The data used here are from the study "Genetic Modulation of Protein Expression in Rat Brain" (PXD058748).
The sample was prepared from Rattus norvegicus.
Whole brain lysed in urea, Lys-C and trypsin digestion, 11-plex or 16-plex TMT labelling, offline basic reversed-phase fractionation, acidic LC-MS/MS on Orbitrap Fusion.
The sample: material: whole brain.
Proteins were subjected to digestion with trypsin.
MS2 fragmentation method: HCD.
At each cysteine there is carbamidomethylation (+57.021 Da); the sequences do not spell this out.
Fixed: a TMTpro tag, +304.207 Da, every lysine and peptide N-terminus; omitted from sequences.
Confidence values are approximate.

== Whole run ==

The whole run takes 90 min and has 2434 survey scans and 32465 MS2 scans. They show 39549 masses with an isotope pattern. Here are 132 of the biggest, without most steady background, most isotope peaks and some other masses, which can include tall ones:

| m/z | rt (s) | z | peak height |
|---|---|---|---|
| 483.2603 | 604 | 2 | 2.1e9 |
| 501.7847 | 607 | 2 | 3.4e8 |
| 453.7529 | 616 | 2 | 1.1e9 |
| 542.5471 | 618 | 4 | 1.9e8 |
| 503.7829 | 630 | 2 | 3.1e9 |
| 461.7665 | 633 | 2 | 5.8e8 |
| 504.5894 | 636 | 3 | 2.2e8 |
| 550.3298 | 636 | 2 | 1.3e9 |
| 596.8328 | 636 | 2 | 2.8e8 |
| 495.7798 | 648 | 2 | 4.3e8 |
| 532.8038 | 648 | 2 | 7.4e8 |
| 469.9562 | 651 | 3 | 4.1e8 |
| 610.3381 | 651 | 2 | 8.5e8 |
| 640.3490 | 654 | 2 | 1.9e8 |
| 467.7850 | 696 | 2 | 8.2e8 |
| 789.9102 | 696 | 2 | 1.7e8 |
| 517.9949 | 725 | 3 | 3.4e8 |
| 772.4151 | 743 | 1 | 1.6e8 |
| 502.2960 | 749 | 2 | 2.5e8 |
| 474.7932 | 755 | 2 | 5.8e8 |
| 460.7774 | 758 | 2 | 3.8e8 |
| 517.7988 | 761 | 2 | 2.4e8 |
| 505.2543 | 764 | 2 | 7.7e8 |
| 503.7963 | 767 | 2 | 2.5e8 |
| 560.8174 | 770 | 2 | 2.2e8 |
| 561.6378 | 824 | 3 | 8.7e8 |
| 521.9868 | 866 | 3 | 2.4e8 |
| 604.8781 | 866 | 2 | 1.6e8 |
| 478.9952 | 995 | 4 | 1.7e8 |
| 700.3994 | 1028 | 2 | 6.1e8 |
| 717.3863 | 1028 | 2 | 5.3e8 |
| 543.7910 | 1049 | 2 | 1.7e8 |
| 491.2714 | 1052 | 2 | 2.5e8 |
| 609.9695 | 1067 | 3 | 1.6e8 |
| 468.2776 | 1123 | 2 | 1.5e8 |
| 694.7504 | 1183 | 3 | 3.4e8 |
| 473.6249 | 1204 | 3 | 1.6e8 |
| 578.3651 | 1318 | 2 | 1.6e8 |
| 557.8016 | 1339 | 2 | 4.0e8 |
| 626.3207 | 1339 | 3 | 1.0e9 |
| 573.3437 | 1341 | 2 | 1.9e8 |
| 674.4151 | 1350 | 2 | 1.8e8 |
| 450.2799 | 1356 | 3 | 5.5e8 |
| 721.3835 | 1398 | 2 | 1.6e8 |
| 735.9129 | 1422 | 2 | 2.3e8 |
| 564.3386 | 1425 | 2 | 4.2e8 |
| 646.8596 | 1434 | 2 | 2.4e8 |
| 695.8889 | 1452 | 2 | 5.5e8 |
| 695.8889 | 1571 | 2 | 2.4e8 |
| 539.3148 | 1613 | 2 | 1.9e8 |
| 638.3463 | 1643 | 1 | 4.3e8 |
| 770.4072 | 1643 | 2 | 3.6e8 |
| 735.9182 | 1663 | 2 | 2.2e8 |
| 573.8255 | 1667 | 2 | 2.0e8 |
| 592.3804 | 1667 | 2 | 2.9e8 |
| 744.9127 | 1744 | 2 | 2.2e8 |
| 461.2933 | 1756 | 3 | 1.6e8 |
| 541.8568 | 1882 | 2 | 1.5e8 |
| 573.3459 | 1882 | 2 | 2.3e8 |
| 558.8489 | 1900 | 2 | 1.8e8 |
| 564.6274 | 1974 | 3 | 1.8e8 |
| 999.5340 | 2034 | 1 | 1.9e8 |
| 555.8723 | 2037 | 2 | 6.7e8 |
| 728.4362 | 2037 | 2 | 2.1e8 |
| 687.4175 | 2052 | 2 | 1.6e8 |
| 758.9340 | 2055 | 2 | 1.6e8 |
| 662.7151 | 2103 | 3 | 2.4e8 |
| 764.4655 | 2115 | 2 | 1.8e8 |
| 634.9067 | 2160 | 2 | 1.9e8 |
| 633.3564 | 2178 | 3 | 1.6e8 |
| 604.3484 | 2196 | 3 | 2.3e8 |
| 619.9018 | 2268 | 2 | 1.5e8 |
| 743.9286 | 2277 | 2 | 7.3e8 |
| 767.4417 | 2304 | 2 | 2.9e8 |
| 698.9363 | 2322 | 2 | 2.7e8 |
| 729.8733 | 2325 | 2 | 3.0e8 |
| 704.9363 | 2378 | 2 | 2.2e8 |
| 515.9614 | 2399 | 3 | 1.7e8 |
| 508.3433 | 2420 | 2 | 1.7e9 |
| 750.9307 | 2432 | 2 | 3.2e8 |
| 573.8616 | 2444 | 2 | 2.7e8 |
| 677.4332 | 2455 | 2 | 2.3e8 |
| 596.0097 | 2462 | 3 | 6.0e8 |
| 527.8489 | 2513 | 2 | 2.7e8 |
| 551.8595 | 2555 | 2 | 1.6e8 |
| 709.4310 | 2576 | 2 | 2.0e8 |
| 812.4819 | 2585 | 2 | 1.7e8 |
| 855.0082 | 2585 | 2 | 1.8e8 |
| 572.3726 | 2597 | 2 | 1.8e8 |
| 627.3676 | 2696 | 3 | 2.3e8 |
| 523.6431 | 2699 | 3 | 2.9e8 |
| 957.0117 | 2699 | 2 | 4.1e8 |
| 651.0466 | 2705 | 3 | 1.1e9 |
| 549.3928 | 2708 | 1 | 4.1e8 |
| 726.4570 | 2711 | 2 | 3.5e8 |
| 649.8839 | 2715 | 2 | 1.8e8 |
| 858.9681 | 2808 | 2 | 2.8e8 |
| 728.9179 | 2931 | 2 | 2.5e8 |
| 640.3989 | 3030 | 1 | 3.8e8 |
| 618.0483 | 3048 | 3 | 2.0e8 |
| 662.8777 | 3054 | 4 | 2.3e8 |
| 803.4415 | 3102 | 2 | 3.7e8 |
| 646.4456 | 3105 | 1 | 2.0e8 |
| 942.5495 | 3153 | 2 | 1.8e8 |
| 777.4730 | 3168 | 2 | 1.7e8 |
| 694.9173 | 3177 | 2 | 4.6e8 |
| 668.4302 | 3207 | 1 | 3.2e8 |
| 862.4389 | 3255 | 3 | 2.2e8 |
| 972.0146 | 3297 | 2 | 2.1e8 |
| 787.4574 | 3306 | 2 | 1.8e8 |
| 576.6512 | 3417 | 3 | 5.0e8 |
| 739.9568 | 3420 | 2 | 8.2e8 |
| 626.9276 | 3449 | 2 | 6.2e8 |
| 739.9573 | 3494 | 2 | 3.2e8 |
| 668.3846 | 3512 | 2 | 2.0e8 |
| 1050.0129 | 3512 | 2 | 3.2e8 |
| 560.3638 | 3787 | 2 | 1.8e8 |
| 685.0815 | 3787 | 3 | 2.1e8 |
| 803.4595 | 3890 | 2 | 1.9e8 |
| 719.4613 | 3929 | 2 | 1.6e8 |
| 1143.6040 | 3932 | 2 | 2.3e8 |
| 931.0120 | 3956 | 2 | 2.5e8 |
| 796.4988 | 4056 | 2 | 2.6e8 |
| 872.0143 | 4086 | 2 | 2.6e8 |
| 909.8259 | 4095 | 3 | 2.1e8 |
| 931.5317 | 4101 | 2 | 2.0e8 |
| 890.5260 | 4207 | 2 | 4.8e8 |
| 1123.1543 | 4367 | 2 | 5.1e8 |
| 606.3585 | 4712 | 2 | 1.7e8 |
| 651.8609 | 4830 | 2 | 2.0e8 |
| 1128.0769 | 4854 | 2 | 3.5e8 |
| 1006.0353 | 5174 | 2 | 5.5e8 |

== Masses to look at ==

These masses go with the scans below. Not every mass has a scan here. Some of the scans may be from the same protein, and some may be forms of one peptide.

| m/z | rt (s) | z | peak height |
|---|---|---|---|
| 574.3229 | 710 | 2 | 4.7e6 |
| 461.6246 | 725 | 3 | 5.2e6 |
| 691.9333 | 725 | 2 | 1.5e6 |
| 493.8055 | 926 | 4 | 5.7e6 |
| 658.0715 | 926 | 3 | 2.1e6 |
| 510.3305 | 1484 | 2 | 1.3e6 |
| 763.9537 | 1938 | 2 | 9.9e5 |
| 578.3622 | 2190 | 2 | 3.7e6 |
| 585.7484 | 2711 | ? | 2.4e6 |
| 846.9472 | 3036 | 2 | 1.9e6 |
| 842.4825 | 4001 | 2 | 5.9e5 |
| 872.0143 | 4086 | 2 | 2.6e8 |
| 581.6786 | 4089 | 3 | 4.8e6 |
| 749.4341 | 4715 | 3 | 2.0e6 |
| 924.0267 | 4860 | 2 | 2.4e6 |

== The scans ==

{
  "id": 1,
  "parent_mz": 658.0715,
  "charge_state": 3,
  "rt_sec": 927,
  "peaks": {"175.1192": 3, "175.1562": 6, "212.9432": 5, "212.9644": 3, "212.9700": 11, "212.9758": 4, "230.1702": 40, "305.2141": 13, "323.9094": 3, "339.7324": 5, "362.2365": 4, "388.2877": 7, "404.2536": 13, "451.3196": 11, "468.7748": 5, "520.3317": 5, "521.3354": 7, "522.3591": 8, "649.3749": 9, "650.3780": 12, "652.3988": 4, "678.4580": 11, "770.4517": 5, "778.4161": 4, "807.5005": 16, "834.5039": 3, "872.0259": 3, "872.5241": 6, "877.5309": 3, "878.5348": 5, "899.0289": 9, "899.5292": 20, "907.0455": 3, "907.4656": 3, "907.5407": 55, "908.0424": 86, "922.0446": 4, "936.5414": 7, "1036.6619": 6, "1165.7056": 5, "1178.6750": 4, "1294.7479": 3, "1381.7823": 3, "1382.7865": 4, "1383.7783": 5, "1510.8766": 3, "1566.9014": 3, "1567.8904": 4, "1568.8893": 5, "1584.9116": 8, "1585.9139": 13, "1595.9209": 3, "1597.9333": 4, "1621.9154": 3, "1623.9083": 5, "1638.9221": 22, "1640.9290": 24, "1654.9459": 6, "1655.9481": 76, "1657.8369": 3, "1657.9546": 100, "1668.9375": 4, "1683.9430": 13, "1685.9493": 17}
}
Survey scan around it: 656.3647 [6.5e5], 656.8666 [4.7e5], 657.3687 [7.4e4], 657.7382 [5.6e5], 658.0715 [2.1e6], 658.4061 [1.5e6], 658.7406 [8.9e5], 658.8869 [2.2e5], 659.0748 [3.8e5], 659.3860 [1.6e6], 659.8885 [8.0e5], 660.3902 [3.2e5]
Leading candidate: GKLEEERAK (90%)
Source protein: Guanine nucleotide-binding protein subunit beta-5 (Gnb5, P62882)
Peak annotations: y4 807.50, whole tag 305.21, y4^2 404.25, y3 678.46, y1 451.32, y2 522.36, y5 936.54, b4 1036.66, y3^2 339.73, b5 1165.71, y5^2 468.77, precursor-17^3 652.40, y7 1178.68, b1 362.24, b6 1294.75

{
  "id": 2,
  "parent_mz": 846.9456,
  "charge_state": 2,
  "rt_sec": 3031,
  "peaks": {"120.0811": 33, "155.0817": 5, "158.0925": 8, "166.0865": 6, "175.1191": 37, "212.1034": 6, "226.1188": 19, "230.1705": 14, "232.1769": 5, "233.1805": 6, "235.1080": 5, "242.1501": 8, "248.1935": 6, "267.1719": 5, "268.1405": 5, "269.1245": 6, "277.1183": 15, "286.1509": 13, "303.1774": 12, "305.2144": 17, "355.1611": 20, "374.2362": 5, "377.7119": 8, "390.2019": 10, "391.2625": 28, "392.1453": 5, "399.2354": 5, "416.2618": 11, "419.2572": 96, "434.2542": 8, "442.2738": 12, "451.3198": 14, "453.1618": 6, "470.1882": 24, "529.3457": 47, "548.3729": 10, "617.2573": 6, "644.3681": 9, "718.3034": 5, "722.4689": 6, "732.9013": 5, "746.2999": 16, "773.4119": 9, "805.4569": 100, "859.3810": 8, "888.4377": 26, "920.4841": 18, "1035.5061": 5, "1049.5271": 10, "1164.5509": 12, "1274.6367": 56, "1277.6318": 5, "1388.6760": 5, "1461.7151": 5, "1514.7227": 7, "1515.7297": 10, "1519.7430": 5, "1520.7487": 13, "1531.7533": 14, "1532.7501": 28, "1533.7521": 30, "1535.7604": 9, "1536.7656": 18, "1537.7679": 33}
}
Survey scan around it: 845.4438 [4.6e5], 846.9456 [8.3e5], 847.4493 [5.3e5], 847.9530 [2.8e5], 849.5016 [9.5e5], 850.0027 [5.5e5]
Leading candidate: NPQEDFELIQR (99%)
Source protein: Mitogen-activated protein kinase kinase kinase kinase 3 (Map4k3, Q924I2)
Peak annotations: y6 805.46, b1 419.26, y10 1274.64, y4 529.35, y1 175.12, imm F 120.08, a1 391.26, b5 888.44, int. PQED 470.19, int. PQE 355.16, int. PQ 226.12, y7 920.48, whole tag 305.21, int. PQEDFE 746.30, int. FE 277.12, y2-17 286.15, y2 303.18, b7 1164.55, y3 416.26, int. FEL 390.20, y8 1049.53, b4 773.41, b3 644.37, y1-17 158.09, int. IQ 242.15, int. PQEDF 617.26, y3-17 399.24, int. EDF 392.15, b6 1035.51, b8 1277.63

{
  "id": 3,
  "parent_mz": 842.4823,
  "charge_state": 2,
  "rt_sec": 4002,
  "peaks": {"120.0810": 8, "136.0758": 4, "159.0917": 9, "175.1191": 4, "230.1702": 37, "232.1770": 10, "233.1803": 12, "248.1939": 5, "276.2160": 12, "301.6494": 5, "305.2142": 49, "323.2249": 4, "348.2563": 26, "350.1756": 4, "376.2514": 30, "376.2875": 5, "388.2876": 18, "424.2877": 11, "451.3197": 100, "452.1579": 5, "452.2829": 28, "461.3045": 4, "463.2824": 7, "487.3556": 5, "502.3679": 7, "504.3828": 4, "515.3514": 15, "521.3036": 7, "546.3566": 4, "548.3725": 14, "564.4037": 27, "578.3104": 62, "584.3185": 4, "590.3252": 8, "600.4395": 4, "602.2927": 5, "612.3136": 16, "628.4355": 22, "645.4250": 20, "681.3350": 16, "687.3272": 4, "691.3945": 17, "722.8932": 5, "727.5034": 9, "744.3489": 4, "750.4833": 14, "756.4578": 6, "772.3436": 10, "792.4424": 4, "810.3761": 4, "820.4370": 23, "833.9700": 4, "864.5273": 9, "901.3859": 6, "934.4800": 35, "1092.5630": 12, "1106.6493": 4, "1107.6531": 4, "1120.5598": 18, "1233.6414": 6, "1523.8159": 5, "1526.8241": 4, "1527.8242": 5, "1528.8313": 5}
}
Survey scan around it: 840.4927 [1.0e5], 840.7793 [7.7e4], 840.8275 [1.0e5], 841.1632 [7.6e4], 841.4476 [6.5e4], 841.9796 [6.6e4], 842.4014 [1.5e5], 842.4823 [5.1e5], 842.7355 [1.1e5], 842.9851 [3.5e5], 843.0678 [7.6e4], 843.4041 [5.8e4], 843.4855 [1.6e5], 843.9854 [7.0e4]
Leading candidate: ASDLENWIK (99%)
Source protein: Spectrin alpha chain, erythrocytic 1 (Spta1, D4A678)
Peak annotations: y1 451.32, b3 578.31, whole tag 305.21, b6 934.48, b1 376.25, y2 564.40, a1 348.26, b5 820.44, b7 1120.56, b4 691.39, y3 750.48, a7 1092.56, y4 864.53, imm W 159.09, b2 463.28, b8 1233.64, y6 13C 1107.65, precursor-17^2 833.97, y6 1106.65, a5 792.44

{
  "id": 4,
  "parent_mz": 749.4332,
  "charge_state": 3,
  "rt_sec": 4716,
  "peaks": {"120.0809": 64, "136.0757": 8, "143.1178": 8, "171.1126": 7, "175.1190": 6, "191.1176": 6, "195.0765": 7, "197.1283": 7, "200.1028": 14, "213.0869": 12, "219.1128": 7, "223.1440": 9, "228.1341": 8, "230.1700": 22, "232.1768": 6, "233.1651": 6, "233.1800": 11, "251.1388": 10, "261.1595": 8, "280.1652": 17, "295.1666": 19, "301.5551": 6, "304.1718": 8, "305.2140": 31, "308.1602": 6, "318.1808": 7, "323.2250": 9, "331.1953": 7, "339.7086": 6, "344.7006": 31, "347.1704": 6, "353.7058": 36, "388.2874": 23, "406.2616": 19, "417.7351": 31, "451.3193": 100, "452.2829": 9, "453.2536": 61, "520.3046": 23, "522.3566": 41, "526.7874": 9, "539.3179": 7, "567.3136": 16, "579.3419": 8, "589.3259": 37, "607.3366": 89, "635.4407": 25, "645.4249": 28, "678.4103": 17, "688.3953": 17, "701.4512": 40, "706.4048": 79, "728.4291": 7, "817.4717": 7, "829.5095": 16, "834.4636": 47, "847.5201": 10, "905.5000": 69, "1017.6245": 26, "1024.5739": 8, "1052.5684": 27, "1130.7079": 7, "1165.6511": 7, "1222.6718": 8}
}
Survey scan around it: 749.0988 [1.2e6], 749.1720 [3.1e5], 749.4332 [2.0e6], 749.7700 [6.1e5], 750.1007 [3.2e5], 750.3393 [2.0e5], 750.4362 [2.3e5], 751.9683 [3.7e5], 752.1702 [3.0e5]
Leading candidate: TNSVQAFLGLEM(ox)LAK (90%)
Source protein: Synaptojanin-1 (Synj1, Q62910)
Peak annotations: y1 451.32, b3 607.34, b4 706.40, b6 905.50, imm F 120.08, b5 834.46, y2 522.36, b3-18 589.33, whole tag 305.21, b7 1052.57, y7-64 1017.62, y3 635.44, b2 520.30, b1 406.26, a4 678.41, b4-18 688.40, int. QA 200.10, y5-64 847.52, a3 579.34, b9 1222.67, int. FL 261.16, a7 1024.57, int. VQ 228.13, int. LG-28 143.12, int. FLG 318.18, y8-64 1130.71, int. LG 171.11, int. AF 219.11, b8 1165.65, int. FL-28 233.17, int. AF-28 191.12, int. QAF 347.17

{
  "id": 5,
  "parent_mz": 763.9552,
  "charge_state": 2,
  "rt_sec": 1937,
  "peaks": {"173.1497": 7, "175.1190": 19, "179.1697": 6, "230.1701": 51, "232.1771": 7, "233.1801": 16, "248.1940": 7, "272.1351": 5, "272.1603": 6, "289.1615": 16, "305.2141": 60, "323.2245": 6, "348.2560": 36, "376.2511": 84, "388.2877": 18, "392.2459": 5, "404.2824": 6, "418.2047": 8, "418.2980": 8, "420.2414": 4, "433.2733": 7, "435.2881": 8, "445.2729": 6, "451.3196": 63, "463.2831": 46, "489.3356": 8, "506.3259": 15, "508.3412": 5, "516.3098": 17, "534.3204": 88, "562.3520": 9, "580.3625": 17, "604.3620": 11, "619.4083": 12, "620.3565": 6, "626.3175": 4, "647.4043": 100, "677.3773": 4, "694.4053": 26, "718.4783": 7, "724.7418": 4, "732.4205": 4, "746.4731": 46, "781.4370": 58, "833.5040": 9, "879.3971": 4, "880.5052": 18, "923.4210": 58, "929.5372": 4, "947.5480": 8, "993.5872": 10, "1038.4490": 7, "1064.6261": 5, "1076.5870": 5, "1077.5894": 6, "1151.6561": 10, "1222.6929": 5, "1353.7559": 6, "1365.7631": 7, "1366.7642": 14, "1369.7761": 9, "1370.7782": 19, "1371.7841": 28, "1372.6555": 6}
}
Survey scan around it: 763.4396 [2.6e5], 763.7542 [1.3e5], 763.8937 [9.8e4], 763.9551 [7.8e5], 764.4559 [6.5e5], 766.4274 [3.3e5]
Leading candidate: ASALVSNEK (99%)
Source protein: LETM1 domain containing 1 (Letmd1, B0K026)
Peak annotations: b4 647.40, b3 534.32, b1 376.25, y1 451.32, whole tag 305.21, y4 781.44, b5 746.47, b2 463.28, a1 348.26, y3 694.41, y5 880.51, b3-18 516.31, y2 580.36, a3 506.33, a4 619.41, y6 993.59, y8 1151.66, b6 833.50, y2-18 562.35, b7 947.55, a2 435.29, a5 718.48, b2-18 445.27, int. SAL 272.16, b8 13C 1077.59, b8 1076.59, y7 1064.63, y3-17 677.38, b7-18 929.54

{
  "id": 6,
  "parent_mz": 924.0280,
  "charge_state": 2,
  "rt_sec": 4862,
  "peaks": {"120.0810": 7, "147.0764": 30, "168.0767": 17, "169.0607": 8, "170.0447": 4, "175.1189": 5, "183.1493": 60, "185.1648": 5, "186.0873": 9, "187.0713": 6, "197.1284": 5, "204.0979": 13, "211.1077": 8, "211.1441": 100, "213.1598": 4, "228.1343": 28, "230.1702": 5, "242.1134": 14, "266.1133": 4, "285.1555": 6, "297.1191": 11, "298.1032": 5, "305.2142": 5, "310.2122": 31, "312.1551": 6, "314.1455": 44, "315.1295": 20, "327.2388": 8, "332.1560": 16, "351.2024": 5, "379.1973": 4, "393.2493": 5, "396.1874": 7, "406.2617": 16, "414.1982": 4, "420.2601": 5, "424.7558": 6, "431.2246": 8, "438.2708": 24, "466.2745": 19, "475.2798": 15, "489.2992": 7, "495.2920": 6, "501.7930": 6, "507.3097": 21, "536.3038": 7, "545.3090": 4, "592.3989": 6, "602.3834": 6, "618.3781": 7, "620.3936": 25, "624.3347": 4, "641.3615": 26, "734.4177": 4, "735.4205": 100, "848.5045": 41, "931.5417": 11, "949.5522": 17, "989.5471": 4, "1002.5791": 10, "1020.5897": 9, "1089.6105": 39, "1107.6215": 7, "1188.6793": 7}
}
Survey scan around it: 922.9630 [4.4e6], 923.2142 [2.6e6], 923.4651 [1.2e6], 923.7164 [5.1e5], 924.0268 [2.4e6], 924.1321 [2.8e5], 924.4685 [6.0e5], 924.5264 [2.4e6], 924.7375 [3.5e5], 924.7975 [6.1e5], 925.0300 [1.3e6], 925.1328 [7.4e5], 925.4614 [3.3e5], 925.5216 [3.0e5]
Leading candidate: TTIDLTASVPLVQGQ (99%)
Source protein: Pyridoxal phosphate homeostasis protein (Plpbp, A0ABK0LN13)
Peak annotations: int. PL 211.14, b4 735.42, int. PL-28 183.15, y3-18 314.15, b5 848.50, b8-18 1089.61, int. VPL 310.21, y1 147.08, int. VQ 228.13, y6 641.36, b3 620.39, int. PLVQ 438.27, b2 507.31, y3-17 315.13, b6 949.55, y3 332.16, b1 406.26, y2 204.10, b6-18 931.54, b7-18 1002.58, y2-18 186.09, b7 1020.59, y4 431.22, b8 1107.62, b2-18 489.30, b9-18 1188.68, int. VQG 285.16, a3 592.40, b3-18 602.38, y2-17 187.07, int. PLVQG 495.29, whole tag 305.21, int. LV-28 185.16, int. VP 197.13, y6-17 624.33, int. LV 213.16, y4-17 414.20

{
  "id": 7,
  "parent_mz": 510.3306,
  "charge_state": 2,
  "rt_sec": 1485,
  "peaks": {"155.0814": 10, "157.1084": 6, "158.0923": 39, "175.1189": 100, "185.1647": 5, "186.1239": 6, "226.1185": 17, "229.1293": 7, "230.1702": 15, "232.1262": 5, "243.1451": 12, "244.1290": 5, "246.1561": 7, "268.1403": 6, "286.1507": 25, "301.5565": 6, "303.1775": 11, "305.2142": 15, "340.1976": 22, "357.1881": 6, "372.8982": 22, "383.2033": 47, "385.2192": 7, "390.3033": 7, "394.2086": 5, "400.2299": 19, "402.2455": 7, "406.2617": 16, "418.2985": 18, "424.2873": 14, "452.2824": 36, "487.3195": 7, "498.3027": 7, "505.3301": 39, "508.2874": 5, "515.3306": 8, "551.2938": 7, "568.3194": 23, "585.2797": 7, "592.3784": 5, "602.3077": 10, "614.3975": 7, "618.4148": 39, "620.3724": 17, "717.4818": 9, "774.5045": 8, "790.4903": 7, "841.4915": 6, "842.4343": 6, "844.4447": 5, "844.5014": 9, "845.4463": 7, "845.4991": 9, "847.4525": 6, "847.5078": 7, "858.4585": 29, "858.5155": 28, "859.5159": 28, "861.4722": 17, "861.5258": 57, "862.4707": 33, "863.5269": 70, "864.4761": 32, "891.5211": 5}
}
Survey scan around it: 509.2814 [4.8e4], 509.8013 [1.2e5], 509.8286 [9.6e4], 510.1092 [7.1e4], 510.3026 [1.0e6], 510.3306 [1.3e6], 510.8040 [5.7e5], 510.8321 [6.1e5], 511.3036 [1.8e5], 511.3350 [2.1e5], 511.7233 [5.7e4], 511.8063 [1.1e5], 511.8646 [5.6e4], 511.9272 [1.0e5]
Leading candidate: TVLVGAR (99%)
Source protein: BTB/POZ domain-containing protein 17 (Btbd17, A6HKJ0)
Peak annotations: y1 175.12, y1-17 158.09, b2 505.33, b3 618.41, y3-17 286.15, b1 406.26, whole tag 305.21, y3 303.18, b4 717.48, b5 774.50, y5 515.33, y4 402.25, y2-17 229.13, y4-17 385.22, b2-18 487.32, y5-17 498.30, y2 246.16, y6 614.40, y1-18 157.11

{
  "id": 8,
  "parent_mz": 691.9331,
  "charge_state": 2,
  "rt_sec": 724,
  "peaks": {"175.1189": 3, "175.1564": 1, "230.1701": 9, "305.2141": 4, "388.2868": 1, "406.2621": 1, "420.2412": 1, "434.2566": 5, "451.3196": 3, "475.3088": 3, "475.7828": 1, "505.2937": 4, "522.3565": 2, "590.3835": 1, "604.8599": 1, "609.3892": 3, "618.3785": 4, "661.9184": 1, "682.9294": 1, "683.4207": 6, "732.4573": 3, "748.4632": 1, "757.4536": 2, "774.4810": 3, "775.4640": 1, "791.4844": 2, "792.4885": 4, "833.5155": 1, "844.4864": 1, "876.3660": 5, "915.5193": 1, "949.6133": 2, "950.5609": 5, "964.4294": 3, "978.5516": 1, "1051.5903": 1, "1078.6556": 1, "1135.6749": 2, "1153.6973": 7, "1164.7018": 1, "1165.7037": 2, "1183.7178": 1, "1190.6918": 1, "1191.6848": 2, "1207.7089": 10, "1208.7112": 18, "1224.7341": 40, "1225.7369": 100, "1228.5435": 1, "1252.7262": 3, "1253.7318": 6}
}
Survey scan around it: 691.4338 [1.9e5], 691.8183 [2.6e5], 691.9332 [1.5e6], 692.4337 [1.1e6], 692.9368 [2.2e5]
Leading candidate: EAIRSAK (90%)
Source protein: Neurofilament medium polypeptide (Nefm, P12839)
Peak annotations: precursor-17^2 683.42, b1 434.26, whole tag 305.21, b3 618.38, b2 505.29, y1 451.32, b4 774.48, y6^2 475.31, y3 609.39, y6 949.61, b4-17 757.45, y2 522.36, b5-17 844.49, y4-17 748.46, b6-17 915.52, a1 406.26, precursor-18^2 682.93, a3 590.38

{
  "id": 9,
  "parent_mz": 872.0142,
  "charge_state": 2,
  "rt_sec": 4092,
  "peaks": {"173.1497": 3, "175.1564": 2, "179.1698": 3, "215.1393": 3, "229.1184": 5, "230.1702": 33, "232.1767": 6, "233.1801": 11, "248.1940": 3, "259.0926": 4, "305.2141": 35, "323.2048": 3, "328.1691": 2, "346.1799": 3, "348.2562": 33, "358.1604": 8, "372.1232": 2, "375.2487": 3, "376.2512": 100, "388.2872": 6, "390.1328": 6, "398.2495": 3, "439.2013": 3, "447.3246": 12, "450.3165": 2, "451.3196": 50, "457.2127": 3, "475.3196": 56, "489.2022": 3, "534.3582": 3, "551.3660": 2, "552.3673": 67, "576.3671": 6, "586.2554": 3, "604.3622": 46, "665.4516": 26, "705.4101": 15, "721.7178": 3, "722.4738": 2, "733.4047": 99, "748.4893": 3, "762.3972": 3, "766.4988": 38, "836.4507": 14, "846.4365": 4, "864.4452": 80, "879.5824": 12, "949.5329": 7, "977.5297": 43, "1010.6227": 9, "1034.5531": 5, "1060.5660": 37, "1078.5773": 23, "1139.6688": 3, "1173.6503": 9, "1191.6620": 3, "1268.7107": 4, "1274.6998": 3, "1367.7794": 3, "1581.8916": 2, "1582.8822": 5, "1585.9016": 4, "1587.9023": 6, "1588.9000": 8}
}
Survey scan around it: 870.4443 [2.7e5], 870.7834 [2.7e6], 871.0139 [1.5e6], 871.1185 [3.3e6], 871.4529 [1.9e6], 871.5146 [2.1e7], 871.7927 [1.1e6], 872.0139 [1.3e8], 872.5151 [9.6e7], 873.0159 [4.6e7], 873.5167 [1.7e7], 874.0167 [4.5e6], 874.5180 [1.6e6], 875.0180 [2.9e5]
Leading candidate: AVEEMITITK (99%)
Source protein: Neurofilament medium polypeptide (Nefm, P12839)
Peak annotations: b1 376.25, b4 733.40, b5 864.45, y2 552.37, b2 475.32, y1 451.32, b3 604.36, b6 977.53, y4 766.50, b7-18 1060.57, whole tag 305.21, a1 348.26, y3 665.45, b7 1078.58, a4 705.41, a5 836.45, a2 447.32, y5 879.58, b8-18 1173.65, y6 1010.62, int. VEE 358.16, a6 949.53, a3 576.37, int. EEM 390.13, int. VE 229.12, y8 1268.71, b5-18 846.44, int. EE 259.09, y7 1139.67, y4-18 748.49, y2-18 534.36, int. IT 215.14, int. VEEM 489.20, b9-18 1274.70, b8 1191.66, int. MIT 346.18, y9 1367.78, int. EEM-18 372.12, int. MIT-18 328.17

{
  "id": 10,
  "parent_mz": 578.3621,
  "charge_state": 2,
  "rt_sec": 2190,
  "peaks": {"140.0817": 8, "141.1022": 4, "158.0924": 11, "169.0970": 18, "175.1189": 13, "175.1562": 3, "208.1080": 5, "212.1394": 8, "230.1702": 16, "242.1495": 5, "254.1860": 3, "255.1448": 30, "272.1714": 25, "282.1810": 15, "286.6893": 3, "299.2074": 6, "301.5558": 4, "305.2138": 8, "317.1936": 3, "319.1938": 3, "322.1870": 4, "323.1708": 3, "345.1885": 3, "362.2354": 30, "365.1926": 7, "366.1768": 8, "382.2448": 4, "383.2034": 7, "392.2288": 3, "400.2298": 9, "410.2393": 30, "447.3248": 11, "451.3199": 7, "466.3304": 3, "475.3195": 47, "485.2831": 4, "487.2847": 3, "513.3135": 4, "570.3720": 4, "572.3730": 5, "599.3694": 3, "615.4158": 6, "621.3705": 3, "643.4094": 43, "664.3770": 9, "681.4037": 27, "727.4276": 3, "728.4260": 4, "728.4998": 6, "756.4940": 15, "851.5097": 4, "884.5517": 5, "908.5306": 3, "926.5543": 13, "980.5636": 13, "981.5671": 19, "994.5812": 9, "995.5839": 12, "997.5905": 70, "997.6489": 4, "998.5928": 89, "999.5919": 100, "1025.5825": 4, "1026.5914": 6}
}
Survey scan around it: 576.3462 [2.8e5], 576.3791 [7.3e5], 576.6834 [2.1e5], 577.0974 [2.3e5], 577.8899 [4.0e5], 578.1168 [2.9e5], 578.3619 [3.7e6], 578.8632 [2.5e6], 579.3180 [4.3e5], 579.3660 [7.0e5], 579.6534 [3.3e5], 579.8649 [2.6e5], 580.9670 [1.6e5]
Leading candidate: GLPAIQPR (99%)
Source protein: Pyridoxal phosphate homeostasis protein (Plpbp, A0ABK0LN13)
Peak annotations: b2 475.32, b4 643.41, int. PAIQ 410.24, b1 362.24, y2-17 255.14, y6 681.40, y2 272.17, b5 756.49, int. LPA 282.18, y1 175.12, a2 447.32, y1-17 158.09, y6-17 664.38, y3 400.23, whole tag 305.21, y3-17 383.20, a5 728.50, a4 615.42, b6 884.55, b3 572.37, y4 513.31

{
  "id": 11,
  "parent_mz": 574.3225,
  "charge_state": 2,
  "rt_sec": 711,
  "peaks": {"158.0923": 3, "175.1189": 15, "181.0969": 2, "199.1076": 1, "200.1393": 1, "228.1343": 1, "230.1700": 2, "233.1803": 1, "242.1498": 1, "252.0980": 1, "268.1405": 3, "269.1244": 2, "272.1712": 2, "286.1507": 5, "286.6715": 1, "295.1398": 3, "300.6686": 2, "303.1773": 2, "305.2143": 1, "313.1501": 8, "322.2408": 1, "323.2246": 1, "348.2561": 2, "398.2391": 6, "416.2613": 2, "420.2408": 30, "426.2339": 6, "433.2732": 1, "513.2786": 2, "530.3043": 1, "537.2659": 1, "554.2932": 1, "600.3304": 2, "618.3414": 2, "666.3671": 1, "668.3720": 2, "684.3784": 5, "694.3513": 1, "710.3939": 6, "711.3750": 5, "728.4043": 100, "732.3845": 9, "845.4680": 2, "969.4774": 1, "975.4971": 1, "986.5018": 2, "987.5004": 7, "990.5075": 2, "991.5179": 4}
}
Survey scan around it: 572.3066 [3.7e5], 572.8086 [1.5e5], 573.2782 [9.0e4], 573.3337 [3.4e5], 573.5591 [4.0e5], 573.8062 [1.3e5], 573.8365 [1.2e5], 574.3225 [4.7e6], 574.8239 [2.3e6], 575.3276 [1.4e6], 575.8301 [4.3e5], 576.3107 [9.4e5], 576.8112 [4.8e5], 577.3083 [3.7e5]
Leading candidate: DPTNIQR (99%)
Source protein: Spectrin alpha chain, erythrocytic 1 (Spta1, D4A678)
Peak annotations: y6 728.40, b1 420.24, y1 175.12, b4 732.38, int. PTN 313.15, y6-18 710.39, int. PTNI 426.23, y6-17 711.38, y2-17 286.15, int. PTN-18 295.14, y1-17 158.09, y4-17 513.28, y3 416.26, int. PT-18 181.10, b3-18 600.33, b5 845.47, y2 303.18, b3 618.34, int. NI-28 200.14, int. PT 199.11, int. PTNIQ 554.29, whole tag 305.21, int. IQ 242.15, int. NI 228.13, y4 530.30

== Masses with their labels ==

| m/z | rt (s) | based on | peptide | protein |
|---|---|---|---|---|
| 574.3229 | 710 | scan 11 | DPTNIQR | Spta1 |
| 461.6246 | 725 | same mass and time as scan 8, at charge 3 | EAIRSAK | Nefm |
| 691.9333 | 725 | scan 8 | EAIRSAK | Nefm |
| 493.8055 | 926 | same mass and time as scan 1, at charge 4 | GKLEEERAK | Gnb5 |
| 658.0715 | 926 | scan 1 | GKLEEERAK | Gnb5 |
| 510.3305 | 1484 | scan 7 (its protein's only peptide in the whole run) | TVLVGAR | Btbd17 (rests on one peptide) |
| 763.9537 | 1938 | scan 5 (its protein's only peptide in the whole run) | ASALVSNEK | Letmd1 (rests on one peptide) |
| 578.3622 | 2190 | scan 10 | GLPAIQPR | Plpbp |
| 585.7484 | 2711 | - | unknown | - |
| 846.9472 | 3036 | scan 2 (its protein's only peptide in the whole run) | NPQEDFELIQR | Map4k3 (rests on one peptide) |
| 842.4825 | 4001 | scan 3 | ASDLENWIK | Spta1 |
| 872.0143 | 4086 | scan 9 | AVEEMITITK | Nefm |
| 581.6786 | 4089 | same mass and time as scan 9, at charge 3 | AVEEMITITK | Nefm |
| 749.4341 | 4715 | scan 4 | TNSVQAFLGLEM(ox)LAK | Synj1 |
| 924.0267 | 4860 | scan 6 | TTIDLTASVPLVQGQ | Plpbp |

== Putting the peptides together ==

- Scans 3 and 11: 2 peptides of Spectrin alpha chain, erythrocytic 1 (Spta1, D4A678). These scans cover residues 1296-1304 and 1528-1534 of its 2415 residues.
- Scans 6 and 10: 2 peptides of Pyridoxal phosphate homeostasis protein (Plpbp, A0ABK0LN13). These scans cover residues 34-41 and 283-297 of its 297 residues.
- Scans 8 and 9: 2 peptides of Neurofilament medium polypeptide (Nefm, P12839). These scans cover residues 307-313 and 673-682 of its 846 residues.